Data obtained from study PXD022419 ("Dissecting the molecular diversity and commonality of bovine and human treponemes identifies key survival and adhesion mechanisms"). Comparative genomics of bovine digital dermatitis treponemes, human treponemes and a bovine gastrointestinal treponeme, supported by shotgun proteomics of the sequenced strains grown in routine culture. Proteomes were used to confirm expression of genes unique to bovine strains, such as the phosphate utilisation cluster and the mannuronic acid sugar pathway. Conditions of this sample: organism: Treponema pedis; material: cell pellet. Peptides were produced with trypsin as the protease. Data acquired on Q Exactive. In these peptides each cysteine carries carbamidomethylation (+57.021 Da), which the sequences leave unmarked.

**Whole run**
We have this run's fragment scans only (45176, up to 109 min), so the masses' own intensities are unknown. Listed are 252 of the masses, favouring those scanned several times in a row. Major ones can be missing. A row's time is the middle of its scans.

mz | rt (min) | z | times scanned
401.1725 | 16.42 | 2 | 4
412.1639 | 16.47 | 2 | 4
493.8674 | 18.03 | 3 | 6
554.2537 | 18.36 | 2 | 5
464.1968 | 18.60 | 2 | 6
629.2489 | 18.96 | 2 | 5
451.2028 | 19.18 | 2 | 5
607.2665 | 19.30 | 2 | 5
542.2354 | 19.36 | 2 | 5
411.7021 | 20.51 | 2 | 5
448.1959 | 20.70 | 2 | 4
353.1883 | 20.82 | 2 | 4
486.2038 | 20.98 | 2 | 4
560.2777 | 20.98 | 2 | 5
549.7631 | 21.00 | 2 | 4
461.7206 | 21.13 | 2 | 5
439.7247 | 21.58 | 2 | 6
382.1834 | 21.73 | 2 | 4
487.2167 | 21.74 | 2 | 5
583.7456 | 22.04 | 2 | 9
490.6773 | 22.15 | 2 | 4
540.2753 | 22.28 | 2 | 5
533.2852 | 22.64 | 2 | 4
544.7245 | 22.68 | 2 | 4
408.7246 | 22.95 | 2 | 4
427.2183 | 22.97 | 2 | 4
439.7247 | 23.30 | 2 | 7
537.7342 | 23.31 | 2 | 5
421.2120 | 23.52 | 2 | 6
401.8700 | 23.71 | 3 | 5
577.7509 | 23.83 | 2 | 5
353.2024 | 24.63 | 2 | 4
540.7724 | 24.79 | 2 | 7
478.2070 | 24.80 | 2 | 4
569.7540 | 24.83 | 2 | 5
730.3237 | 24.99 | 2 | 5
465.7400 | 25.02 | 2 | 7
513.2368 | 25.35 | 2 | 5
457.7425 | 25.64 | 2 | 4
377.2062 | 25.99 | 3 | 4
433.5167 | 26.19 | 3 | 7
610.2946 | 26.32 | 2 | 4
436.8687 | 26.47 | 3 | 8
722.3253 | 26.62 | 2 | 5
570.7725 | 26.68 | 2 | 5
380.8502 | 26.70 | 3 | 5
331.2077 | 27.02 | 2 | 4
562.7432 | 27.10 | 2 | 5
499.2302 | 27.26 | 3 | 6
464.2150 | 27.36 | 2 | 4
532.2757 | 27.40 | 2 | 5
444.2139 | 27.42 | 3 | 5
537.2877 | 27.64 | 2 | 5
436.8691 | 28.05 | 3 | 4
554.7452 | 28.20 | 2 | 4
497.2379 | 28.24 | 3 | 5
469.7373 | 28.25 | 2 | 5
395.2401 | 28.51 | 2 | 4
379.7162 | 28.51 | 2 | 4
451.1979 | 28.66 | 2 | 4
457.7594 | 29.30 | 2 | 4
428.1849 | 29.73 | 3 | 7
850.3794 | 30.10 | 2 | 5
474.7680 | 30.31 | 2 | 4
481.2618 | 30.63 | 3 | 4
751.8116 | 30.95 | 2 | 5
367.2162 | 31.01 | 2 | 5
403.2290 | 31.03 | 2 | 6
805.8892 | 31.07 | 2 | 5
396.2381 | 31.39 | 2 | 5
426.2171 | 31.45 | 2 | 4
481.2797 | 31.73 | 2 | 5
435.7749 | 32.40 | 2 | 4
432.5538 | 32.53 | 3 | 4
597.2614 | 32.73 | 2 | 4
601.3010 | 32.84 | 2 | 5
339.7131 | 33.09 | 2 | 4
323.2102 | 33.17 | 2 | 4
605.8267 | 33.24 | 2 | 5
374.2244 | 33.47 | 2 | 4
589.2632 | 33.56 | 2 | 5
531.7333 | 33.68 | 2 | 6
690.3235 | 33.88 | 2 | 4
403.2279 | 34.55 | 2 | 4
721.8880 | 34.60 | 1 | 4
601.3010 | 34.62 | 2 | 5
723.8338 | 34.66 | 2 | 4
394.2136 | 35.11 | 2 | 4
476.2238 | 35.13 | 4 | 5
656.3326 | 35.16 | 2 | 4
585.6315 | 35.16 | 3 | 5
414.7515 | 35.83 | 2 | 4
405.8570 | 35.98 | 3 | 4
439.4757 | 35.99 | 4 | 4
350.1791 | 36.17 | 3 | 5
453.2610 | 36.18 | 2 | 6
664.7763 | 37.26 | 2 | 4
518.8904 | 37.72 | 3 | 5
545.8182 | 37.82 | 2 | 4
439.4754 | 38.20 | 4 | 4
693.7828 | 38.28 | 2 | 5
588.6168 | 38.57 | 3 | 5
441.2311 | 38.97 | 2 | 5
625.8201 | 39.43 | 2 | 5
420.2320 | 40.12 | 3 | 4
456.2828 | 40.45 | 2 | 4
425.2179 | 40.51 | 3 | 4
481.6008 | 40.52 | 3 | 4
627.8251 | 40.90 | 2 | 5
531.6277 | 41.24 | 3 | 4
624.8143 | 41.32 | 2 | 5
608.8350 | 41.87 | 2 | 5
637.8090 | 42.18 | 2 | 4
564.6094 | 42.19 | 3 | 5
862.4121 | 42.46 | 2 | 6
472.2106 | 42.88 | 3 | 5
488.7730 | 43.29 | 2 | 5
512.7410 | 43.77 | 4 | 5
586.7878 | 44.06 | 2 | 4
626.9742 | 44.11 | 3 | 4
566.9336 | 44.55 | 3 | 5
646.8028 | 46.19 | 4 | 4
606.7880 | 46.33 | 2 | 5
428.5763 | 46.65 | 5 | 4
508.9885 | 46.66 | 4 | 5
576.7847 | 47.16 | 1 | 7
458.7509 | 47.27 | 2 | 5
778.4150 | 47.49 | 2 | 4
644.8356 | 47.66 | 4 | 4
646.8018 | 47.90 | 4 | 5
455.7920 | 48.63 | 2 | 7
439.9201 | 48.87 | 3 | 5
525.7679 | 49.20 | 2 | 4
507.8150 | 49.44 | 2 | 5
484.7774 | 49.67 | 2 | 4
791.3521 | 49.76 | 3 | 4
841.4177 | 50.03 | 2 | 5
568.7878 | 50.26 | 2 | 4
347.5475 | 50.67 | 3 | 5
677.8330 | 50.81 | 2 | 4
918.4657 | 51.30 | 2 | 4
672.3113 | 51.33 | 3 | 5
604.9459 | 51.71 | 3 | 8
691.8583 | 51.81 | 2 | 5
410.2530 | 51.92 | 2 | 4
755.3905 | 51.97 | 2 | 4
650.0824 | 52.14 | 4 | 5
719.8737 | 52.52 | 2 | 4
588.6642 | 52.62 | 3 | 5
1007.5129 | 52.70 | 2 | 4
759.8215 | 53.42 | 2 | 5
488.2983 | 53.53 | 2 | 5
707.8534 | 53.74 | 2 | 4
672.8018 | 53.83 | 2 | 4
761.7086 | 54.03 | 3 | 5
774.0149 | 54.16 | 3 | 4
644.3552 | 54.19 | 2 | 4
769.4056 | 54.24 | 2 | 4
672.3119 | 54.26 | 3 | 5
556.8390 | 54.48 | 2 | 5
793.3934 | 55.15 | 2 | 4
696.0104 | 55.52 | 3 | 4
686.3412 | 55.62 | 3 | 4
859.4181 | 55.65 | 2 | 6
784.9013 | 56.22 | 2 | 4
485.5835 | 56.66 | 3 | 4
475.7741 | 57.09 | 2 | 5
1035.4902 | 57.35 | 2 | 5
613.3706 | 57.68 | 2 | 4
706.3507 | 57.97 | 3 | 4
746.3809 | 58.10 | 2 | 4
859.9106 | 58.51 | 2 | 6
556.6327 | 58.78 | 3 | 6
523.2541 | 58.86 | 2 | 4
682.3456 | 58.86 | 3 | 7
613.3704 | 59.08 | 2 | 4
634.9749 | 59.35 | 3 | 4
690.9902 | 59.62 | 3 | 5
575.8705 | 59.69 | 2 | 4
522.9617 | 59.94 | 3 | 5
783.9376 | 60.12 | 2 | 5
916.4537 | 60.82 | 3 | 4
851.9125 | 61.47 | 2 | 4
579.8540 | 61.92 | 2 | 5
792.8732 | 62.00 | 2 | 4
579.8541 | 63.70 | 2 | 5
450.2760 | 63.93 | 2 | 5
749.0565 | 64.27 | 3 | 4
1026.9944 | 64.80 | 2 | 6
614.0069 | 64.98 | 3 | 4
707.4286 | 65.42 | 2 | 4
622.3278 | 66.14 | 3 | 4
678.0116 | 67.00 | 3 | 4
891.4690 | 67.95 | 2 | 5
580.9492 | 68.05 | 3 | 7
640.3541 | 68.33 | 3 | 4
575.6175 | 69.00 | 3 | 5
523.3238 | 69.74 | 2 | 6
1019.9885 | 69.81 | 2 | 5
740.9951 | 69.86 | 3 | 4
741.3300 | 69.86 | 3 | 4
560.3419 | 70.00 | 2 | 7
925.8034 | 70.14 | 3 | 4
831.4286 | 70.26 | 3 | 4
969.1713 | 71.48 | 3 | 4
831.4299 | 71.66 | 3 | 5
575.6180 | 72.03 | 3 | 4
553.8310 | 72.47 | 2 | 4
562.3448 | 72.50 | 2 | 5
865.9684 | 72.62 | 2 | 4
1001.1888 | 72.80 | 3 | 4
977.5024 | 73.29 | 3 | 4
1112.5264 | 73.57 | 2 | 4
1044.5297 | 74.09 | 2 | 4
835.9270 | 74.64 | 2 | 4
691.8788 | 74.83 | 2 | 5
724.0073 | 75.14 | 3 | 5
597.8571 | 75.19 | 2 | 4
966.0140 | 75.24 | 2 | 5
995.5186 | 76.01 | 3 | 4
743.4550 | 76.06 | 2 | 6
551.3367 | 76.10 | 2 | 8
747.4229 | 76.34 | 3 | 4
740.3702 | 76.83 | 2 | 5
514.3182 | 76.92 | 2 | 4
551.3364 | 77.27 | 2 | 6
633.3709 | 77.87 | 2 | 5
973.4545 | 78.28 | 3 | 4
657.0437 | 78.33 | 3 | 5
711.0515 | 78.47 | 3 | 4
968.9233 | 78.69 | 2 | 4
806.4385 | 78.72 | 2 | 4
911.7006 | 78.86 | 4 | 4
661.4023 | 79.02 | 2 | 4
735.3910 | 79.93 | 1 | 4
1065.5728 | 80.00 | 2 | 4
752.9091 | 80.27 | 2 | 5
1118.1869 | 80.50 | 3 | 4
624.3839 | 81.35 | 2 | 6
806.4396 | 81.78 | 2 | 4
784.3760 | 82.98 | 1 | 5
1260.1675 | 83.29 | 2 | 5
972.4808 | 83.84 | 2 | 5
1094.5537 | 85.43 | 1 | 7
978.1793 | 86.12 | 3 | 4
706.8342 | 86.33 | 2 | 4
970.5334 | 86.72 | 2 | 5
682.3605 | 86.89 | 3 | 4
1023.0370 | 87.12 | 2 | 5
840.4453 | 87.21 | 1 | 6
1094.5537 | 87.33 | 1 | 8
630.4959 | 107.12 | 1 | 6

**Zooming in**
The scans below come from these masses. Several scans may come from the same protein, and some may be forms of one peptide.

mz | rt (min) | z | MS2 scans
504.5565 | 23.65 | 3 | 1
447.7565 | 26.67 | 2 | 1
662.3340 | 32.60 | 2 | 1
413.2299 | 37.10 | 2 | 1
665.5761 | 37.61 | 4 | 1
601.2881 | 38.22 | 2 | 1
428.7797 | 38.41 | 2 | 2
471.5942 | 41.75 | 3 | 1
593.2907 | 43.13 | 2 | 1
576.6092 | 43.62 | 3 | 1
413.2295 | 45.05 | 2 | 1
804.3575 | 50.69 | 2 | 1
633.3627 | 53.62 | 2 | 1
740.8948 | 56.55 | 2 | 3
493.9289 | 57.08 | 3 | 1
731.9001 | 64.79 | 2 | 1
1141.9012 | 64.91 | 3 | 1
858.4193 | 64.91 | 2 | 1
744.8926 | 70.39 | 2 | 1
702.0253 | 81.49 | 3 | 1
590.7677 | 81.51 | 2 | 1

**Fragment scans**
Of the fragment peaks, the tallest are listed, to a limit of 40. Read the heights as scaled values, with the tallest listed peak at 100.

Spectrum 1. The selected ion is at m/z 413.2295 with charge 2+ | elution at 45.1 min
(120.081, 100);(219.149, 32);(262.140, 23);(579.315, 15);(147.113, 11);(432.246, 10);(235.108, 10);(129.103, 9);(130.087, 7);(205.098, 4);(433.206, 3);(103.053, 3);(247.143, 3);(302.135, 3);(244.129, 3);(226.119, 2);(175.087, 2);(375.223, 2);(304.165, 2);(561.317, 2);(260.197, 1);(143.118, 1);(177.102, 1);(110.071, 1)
Ion assignments:
120.081 → imm. F
219.149 → a2
262.140 → y2
579.315 → y5
147.113 → y1
432.246 → y4
129.103 → y1-H2O
130.087 → y1-NH3
205.098 → int(FG)
433.206 → int(FGID)
247.143 → b2
244.129 → y2-H2O
375.223 → y3
304.165 → int(VFG)
177.102 → int(FG-CO)
Call: FVFGIDK - 99%

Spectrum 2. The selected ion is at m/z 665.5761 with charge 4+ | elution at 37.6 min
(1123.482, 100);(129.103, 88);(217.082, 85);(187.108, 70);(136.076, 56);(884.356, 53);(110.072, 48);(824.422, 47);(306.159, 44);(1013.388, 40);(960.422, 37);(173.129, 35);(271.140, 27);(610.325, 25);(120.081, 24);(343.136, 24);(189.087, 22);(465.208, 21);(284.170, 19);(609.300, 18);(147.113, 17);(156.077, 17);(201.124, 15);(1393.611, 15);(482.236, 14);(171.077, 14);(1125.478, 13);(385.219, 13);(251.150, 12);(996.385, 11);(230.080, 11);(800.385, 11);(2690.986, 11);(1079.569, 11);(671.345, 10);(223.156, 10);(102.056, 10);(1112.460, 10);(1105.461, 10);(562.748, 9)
Ion assignments:
1123.482 → y9
129.103 → y1-H2O
187.108 → a2
136.076 → imm. Y
110.072 → imm. H
824.422 → b8
960.422 → y8
173.129 → int(TV-CO)
271.140 → int(VGN)
465.208 → y12+++
284.170 → y2
147.113 → y1
201.124 → int(TV)
1393.611 → y12
482.236 → int(PVGNN)
385.219 → y3
800.385 → y7
671.345 → y6
102.056 → imm. E
1105.461 → y9-H2O
Call: DVKPVGNNLETVNGVYCEANTTHK - 90%

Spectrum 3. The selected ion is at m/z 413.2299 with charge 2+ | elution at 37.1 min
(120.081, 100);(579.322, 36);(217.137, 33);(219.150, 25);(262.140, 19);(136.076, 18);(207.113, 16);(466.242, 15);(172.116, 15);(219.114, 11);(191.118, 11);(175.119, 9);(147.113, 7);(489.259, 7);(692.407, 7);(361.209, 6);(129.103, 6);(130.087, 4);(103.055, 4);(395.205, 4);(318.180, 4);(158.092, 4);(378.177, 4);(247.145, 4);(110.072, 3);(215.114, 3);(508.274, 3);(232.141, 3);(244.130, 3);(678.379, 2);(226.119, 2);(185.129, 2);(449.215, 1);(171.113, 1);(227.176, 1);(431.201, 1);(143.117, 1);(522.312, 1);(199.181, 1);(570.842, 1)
Same precursor as scan 1, but 8 min earlier. Recurring here: that scan's b2, y1 and y2.
Ion assignments:
120.081 → imm. F
219.150 → a2
262.140 → y2
147.113 → y1
129.103 → y1-H2O
130.087 → y1-NH3
318.180 → int(FGI)
247.145 → b2
244.130 → y2-H2O
678.379 → y6
171.113 → int(GI)
143.117 → int(GI-CO)
Call: FVFGIDK - 95%
Looks chimeric with: MLLAYGR/2 at m/z 412.23, with y1 175.119, y2 232.141, y3 395.205, y4 466.242, y5 579.322, y6 692.407

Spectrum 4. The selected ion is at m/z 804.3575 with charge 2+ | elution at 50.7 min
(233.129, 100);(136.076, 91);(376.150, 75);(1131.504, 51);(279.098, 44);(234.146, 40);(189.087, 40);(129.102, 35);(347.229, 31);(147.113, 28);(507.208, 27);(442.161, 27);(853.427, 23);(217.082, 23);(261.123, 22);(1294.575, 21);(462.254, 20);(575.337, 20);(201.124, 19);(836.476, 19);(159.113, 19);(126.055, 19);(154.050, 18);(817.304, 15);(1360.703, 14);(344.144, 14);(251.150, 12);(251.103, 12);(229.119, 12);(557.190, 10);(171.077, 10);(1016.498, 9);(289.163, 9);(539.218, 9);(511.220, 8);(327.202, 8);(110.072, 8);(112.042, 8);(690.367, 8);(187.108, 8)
Ion assignments:
233.129 → int(PY-CO)
136.076 → imm. Y
376.150 → int(PYD)
1131.504 → y9
279.098 → int(YD)
234.146 → y2
189.087 → a2
129.102 → y1-H2O
347.229 → y3
147.113 → y1
507.208 → int(YDID)
442.161 → int(YDY)
853.427 → y7
217.082 → b2
261.123 → int(PY)
1294.575 → y10
462.254 → y4
575.337 → y5
201.124 → int(IS)
817.304 → int(PYDYYD)
344.144 → int(DID)
251.103 → int(YD-CO)
229.119 → int(DI)
557.190 → int(DYYD)
1016.498 → y8
690.367 → y6
Call: SEPYDYYDIDISK - 99%

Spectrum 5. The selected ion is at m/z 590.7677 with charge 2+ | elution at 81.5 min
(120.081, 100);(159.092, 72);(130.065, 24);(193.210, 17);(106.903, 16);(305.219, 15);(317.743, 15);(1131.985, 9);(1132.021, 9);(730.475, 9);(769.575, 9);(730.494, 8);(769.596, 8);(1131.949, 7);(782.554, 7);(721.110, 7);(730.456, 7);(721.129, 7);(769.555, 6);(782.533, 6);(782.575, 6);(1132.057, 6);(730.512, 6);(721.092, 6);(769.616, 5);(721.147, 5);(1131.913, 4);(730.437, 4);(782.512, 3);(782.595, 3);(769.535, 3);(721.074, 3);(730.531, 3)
Ion assignments: -
Call: unassigned

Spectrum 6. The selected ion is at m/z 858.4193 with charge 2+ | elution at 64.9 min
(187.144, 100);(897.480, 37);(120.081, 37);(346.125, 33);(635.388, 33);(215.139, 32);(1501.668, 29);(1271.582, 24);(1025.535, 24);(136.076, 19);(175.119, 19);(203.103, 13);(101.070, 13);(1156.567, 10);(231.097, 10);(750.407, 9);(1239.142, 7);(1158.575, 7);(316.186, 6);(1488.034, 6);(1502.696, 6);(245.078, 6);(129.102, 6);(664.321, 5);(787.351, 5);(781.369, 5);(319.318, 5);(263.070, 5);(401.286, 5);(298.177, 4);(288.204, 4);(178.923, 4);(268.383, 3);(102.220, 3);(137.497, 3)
Ion assignments:
187.144 → a2
897.480 → y7
120.081 → imm. F
346.125 → int(TED)
635.388 → y5
215.139 → b2
1025.535 → y8
175.119 → y1
203.103 → int(TE-CO)
101.070 → imm. Q
1156.567 → y9
231.097 → int(TE)
750.407 → y6
316.186 → b3
245.078 → int(ED)
401.286 → y3
298.177 → b3-H2O
288.204 → y2
Call: TITEDMQFDSFILR - 99%

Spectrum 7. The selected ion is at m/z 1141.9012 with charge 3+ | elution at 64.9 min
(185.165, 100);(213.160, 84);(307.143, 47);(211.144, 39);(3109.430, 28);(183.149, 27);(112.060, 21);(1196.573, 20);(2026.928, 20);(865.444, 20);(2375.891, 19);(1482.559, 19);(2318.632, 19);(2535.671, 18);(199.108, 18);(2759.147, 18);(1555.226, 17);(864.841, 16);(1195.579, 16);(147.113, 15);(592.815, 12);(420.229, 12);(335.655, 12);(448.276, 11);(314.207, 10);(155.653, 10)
Ion assignments:
185.165 → a2
213.160 → b2
307.143 → y2
211.144 → int(PL)
183.149 → int(PL-CO)
1196.573 → y10 M+1
199.108 → int(TP)
1195.579 → y10
147.113 → y1
420.229 → y3
314.207 → b3
Call: IVTPLYSSEGVHIGSVECGGAINTDFINALCK selected as M+2 - 45%; alternatively IVTPLYSSEGVHIGSVECGGAIN(+0.98)TDFINALCK selected as M+1 - 5%; alternatively IVTPLYSSEGVHIGSVECGGAINTDFIN(+0.98)ALCK selected as M+1 - 5%
Either deamidation, or the instrument picked a heavier isotope.

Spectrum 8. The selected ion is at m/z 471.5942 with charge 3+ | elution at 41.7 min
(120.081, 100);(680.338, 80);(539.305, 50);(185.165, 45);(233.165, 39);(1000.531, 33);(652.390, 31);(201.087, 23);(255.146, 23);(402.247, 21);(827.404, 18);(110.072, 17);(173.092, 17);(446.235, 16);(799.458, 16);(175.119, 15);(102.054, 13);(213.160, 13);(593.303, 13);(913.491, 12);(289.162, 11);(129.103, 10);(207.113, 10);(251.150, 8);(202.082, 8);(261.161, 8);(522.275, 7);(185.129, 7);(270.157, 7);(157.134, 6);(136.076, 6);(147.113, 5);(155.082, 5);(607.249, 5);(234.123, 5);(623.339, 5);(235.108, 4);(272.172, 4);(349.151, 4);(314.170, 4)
Ion assignments:
120.081 → imm. F
539.305 → y4
185.165 → a2
233.165 → int(FI-CO)
1000.531 → y8
652.390 → y5
201.087 → int(AE)
402.247 → y3
110.072 → imm. H
173.092 → int(AE-CO)
799.458 → y6
175.119 → y1
102.054 → imm. E
213.160 → b2
289.162 → y2
251.150 → int(IH)
202.082 → int(SN)
261.161 → int(FI)
522.275 → y4-NH3
185.129 → int(LA)
270.157 → y4++
157.134 → int(LA-CO)
349.151 → int(SNF)
314.170 → int(LAE)
Call: VLAESNFIHLNR - 99%

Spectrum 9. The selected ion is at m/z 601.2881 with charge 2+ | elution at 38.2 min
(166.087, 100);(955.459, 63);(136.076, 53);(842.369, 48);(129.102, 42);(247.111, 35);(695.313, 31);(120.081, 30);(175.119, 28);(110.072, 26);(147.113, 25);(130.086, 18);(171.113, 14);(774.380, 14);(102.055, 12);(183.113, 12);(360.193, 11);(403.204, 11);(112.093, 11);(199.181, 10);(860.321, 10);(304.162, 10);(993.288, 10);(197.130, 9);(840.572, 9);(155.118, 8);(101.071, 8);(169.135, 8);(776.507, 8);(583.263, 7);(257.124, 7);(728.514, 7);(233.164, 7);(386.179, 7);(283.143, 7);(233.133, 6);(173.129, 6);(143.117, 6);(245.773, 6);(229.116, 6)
Ion assignments:
955.459 → y7
136.076 → imm. Y
842.369 → y6
247.111 → b2
695.313 → y5
120.081 → imm. F
175.119 → y1
102.055 → imm. E
183.113 → b2-CH4SO
360.193 → b3
403.204 → y3
386.179 → y3-NH3
Call: VM(+15.99)LFYENNR - 99%

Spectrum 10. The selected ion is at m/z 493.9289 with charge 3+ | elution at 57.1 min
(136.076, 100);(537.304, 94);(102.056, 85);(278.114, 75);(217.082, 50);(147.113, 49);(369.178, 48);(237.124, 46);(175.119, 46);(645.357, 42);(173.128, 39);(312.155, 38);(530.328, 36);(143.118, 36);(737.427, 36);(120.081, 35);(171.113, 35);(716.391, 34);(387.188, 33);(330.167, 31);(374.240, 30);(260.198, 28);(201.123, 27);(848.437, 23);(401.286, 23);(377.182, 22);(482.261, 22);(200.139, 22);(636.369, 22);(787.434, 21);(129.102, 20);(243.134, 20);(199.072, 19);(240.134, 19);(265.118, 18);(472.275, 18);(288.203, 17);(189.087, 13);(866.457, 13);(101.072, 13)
Ion assignments:
136.076 → imm. Y
102.056 → imm. E
237.124 → a2
175.119 → y1
645.357 → y5
312.155 → int(LES-H2O)
530.328 → y4
716.391 → y6
387.188 → int(ESVA)
330.167 → int(LES)
401.286 → y3
787.434 → y7
265.118 → b2
288.203 → y2
Call: TYLESVAADELLR - 99%
Looks chimeric with: IGLSEIETVYNIK/3 at m/z 493.61, with y1 147.113, b2 171.113, y2 260.198, y3 374.240, y4 537.304, y5 636.369, y7 866.457

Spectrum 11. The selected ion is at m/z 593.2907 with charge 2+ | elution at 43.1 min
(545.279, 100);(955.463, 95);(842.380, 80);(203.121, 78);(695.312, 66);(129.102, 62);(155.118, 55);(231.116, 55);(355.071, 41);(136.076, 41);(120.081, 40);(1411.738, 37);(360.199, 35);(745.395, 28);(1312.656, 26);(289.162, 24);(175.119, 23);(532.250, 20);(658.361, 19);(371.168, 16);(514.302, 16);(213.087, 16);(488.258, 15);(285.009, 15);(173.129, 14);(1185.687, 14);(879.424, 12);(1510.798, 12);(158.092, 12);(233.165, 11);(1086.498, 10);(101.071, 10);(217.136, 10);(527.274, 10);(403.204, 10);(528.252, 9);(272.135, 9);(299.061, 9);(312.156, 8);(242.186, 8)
Relative to scan 9, this peptide measures about 15.99 Da lighter. Shared peaks include that scan's y1, y3, y5, y6 and y7. Shifted by that mass: scan 9's b2 to 231.116.
Ion assignments:
955.463 → y7
842.380 → y6
203.121 → a2
695.312 → y5
231.116 → b2
136.076 → imm. Y
120.081 → imm. F
289.162 → y2
175.119 → y1
532.250 → y4
158.092 → y1-NH3
1086.498 → y8
403.204 → y3
272.135 → y2-NH3
Call: VMLFYENNR - 99%

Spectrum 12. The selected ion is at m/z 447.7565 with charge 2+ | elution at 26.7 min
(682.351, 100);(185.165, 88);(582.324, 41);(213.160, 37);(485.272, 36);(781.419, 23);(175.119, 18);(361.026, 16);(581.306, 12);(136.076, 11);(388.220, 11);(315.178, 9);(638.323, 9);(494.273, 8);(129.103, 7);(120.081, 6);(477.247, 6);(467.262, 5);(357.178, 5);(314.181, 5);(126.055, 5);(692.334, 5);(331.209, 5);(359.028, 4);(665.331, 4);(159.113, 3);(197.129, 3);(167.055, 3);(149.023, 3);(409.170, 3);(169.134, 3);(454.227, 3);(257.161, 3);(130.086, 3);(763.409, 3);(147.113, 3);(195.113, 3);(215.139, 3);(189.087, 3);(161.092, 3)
Ion assignments:
682.351 → y6
185.165 → a2
213.160 → b2
781.419 → y7
175.119 → y1
581.306 → y5
136.076 → imm. Y
494.273 → y4
477.247 → y4-NH3
314.181 → y3-NH3
331.209 → y3
665.331 → y6-NH3
409.170 → int(TSYG)
257.161 → y2-NH3
763.409 → y7-H2O
189.087 → int(TS)
161.092 → int(TS-CO)
Call: IVTSYGVR - 99%

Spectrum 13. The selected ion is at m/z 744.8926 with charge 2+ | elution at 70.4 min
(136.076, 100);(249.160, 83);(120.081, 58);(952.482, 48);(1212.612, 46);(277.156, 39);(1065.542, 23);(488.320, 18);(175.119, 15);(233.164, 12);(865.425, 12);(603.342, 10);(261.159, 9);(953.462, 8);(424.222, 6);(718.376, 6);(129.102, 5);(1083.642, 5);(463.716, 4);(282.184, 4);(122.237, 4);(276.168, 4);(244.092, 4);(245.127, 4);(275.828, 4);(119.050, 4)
Ion assignments:
136.076 → imm. Y
249.160 → a2
120.081 → imm. F
952.482 → y8
1212.612 → y10
277.156 → b2
1065.542 → y9
488.320 → y4
175.119 → y1
233.164 → int(IF-CO)
865.425 → y7
603.342 → y5
261.159 → int(IF)
424.222 → b3
718.376 → y6
276.168 → y2
Call: YIFLSFDDVLTR - 99%

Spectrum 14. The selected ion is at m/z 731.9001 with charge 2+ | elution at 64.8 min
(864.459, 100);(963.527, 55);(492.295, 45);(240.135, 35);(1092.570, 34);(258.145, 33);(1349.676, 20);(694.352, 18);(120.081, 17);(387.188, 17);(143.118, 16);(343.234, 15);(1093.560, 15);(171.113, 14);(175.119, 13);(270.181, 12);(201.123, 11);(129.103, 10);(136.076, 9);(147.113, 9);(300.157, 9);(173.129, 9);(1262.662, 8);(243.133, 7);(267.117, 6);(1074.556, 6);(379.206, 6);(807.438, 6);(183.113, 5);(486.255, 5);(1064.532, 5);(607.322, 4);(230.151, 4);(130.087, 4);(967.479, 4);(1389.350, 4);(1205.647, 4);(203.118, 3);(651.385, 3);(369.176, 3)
Ion assignments:
864.459 → y8
963.527 → y9
492.295 → y4
240.135 → b3-H2O
1092.570 → y10
258.145 → b3
694.352 → y6
120.081 → imm. F
387.188 → int(SGLE)
143.118 → int(GL-CO)
171.113 → int(GL)
175.119 → y1
270.181 → int(VGL)
201.123 → b2
300.157 → int(GLE)
173.129 → a2
1262.662 → y12
243.133 → int(LE)
1074.556 → y10-H2O
379.206 → y3
807.438 → y7
183.113 → b2-H2O
607.322 → y5
230.151 → a3
1205.647 → y11
Call: ISGLEVGLSDLGFR - 99%

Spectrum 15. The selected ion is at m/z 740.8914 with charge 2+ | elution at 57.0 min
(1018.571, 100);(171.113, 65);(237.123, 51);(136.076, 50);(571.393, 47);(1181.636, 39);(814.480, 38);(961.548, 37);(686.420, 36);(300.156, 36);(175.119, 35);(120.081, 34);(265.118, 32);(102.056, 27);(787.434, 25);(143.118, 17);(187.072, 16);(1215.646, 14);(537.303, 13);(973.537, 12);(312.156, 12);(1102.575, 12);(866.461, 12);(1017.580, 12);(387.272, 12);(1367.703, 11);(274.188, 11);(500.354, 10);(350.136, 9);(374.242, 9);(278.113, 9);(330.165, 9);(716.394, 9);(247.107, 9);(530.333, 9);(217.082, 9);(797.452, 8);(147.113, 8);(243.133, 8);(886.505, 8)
Ion assignments:
237.123 → a2
136.076 → imm. Y
175.119 → y1
265.118 → b2
102.056 → imm. E
787.434 → y7
1215.646 → y11
973.537 → y9
312.156 → int(LES-H2O)
1102.575 → y10
330.165 → int(LES)
716.394 → y6
247.107 → b2-H2O
530.333 → y4
886.505 → y8
Call: TYLESVAADELLR selected as M+1 - 99%

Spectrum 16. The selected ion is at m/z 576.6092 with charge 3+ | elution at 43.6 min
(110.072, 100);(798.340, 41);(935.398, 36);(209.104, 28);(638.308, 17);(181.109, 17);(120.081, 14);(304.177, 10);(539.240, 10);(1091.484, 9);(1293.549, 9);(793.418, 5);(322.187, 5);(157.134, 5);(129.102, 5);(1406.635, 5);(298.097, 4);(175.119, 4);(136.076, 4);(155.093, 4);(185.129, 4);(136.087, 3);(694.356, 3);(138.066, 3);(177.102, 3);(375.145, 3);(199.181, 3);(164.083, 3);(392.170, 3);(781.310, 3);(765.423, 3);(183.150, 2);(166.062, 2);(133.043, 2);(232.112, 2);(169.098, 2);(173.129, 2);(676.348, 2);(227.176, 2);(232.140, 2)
Ion assignments:
110.072 → imm. H
798.340 → y6
935.398 → y7
209.104 → b2
638.308 → y5
181.109 → a2
120.081 → imm. F
304.177 → b3-H2O
539.240 → y4
1091.484 → y9
1293.549 → y11
793.418 → b8
322.187 → b3
157.134 → int(AL-CO)
1406.635 → y12
298.097 → int(HC)
175.119 → y1
185.129 → int(AL)
694.356 → b7
375.145 → y3-NH3
199.181 → int(LL-CO)
392.170 → y3
781.310 → y6-NH3
765.423 → a8
133.043 → imm. C(cam)
676.348 → b7-H2O
227.176 → int(LL)
232.140 → y2
Call: HALLSDGVHCVFCGR - 99%

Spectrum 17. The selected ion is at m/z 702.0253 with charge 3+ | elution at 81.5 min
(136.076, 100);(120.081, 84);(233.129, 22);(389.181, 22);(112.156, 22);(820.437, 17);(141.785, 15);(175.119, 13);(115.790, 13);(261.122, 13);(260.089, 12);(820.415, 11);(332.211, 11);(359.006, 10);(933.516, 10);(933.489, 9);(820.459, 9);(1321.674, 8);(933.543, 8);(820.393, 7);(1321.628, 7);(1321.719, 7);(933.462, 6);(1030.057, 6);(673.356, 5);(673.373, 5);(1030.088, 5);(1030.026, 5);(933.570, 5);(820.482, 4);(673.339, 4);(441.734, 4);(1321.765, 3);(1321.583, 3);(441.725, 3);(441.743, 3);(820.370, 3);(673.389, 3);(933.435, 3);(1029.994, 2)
Ion assignments: -
Call: no confident match

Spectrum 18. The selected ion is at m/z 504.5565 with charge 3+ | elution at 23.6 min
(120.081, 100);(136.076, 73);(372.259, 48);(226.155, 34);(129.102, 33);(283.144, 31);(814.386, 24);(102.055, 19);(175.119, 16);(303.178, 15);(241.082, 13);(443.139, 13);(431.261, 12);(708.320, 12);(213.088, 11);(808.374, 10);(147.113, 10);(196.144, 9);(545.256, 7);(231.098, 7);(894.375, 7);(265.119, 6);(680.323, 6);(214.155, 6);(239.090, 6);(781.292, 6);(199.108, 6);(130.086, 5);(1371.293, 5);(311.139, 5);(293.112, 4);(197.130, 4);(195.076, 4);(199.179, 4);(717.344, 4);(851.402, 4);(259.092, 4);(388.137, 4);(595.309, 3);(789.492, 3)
Ion assignments:
120.081 → imm. F
136.076 → imm. Y
372.259 → y3
226.155 → int(PK)
129.102 → y1-H2O
283.144 → a2
814.386 → y7
102.055 → imm. E
241.082 → int(EE-H2O)
443.139 → int(PDDD)
213.088 → int(PD)
147.113 → y1
231.098 → int(EE-CO)
265.119 → int(YE-CO)
130.086 → y1-NH3
311.139 → b2
293.112 → int(YE)
717.344 → y6
259.092 → int(EE)
388.137 → int(EEE)
Call: FYEEEPDDDPKK - 80%

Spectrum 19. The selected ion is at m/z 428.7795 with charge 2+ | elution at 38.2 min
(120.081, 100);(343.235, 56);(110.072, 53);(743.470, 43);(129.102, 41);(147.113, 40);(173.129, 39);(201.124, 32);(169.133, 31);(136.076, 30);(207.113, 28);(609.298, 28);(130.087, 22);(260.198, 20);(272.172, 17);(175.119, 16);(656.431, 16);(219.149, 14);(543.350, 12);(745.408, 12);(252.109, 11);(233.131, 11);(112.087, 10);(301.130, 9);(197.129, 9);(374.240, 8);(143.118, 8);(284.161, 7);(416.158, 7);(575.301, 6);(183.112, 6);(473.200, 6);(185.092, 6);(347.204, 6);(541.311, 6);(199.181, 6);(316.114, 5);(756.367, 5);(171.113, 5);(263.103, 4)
Ion assignments:
343.235 → y3
743.470 → y7
129.102 → y1-H2O
147.113 → y1
173.129 → a2
201.124 → b2
130.087 → y1-NH3
656.431 → y6
543.350 → y5
284.161 → int(SPV)
183.112 → b2-H2O
Call: ISIISPVK - 99%

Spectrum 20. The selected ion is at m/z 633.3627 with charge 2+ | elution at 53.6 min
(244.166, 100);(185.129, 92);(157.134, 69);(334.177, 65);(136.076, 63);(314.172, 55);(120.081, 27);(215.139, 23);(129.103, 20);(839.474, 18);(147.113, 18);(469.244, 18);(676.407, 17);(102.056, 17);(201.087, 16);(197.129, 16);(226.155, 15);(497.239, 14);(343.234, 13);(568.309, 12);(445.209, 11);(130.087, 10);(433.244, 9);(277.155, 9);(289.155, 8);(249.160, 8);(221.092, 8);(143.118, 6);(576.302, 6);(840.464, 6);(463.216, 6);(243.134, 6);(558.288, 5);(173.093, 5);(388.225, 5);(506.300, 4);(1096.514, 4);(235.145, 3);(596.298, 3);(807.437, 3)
Ion assignments:
244.166 → y2
185.129 → b2
157.134 → a2
334.177 → int(IYG)
136.076 → imm. Y
314.172 → b3
215.139 → int(EI-CO)
129.103 → y1-H2O
839.474 → y7
147.113 → y1
676.407 → y6
102.056 → imm. E
201.087 → int(AE)
197.129 → int(VP)
226.155 → y2-H2O
497.239 → int(YGLY)
343.234 → y3
568.309 → y10-NH3++
130.087 → y1-NH3
433.244 → int(GLYV)
277.155 → int(IY)
249.160 → int(IY-CO)
221.092 → int(YG)
463.216 → int(EIYG)
243.134 → int(EI)
173.093 → int(AE-CO)
506.300 → y4
Call: LAEIYGLYVPK - 99%

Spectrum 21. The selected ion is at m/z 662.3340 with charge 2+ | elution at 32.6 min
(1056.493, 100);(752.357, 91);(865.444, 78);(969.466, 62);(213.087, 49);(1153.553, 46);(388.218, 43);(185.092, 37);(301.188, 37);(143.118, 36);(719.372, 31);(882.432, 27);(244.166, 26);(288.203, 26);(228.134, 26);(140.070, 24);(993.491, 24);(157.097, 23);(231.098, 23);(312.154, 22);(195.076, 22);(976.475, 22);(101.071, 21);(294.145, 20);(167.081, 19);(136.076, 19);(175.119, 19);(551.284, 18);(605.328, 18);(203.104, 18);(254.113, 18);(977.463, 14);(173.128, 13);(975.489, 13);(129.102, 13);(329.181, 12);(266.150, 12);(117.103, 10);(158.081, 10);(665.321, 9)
Ion assignments:
1056.493 → y9
969.466 → y8
1153.553 → y10
143.118 → a2
719.372 → y6
882.432 → y7
288.203 → y2
136.076 → imm. Y
175.119 → y1
605.328 → y5
Call: GLPSSYNSTEIR - 99%
Looks chimeric with: ETVQLSNYSGPK/2 at m/z 661.83, with b2 231.098, y2 244.166, y3 301.188, y4 388.218, y5 551.284, y6 665.321, y7 752.357, y8 865.444

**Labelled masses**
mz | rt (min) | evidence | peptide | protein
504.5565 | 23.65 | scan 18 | FYEEEPDDDPKK (uncertain) | DUF4912 domain-containing protein (S5ZTY4), if the peptide is right
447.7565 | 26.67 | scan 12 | IVTSYGVR | Uncharacterized protein (S5ZRL3)
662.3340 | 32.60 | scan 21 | GLPSSYNSTEIR | DUF4912 domain-containing protein (S5ZTY4)
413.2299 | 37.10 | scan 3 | FVFGIDK | Methyl-accepting chemotaxis protein (S5ZXT0)
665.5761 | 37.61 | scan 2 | DVKPVGNNLETVNGVYCEANTTHK | Uncharacterized protein (S5ZRL3)
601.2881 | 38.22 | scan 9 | VM(+15.99)LFYENNR | DUF4912 domain-containing protein (S5ZTY4)
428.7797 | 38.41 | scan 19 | ISIISPVK | Methyl-accepting chemotaxis protein (S5ZXT0)
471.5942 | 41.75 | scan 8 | VLAESNFIHLNR | DUF4912 domain-containing protein (S5ZTY4)
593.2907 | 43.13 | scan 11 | VMLFYENNR | DUF4912 domain-containing protein (S5ZTY4)
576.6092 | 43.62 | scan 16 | HALLSDGVHCVFCGR | Uncharacterized protein (S5ZRL3)
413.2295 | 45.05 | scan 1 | FVFGIDK | Methyl-accepting chemotaxis protein (S5ZXT0)
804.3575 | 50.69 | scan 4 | SEPYDYYDIDISK | DUF4912 domain-containing protein (S5ZTY4)
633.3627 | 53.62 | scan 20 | LAEIYGLYVPK | DUF4912 domain-containing protein (S5ZTY4)
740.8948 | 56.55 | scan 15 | TYLESVAADELLR selected as M+1 | DUF4912 domain-containing protein (S5ZTY4)
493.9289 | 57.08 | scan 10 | TYLESVAADELLR | DUF4912 domain-containing protein (S5ZTY4)
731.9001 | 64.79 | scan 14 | ISGLEVGLSDLGFR | Methyl-accepting chemotaxis protein (S5ZXT0)
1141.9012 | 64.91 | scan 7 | IVTPLYSSEGVHIGSVECGGAINTDFINALCK selected as M+2 (only a guess) | Methyl-accepting chemotaxis protein (S5ZXT0), if the peptide is right
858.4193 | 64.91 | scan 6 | TITEDMQFDSFILR | DUF4912 domain-containing protein (S5ZTY4)
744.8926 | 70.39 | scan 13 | YIFLSFDDVLTR | DUF4912 domain-containing protein (S5ZTY4)
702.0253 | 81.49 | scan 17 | unknown | -
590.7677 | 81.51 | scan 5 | unknown | -

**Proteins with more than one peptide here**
- Scans 1, 3, 14 and 19: 3 peptides of Methyl-accepting chemotaxis protein (TPE_0277, S5ZXT0, Treponema pedis). These scans cover residues 169-182, 292-298 and 331-338 of its 718 residues. Scan 7 may belong here too.
- Scans 2, 12 and 16: 3 peptides of Uncharacterized protein (TPE_0169, S5ZRL3, Treponema pedis). These scans cover residues 9-47 and 56-63 of its 74 residues.
- Scans 4, 6, 8, 9, 10, 11, 13, 15, 20 and 21: 8 peptides of DUF4912 domain-containing protein (TPE_1104, S5ZTY4, Treponema pedis). These scans cover residues 6-29, 79-90, 112-147, 153-164 and 178-189 of its 239 residues. Scan 18 may belong here too.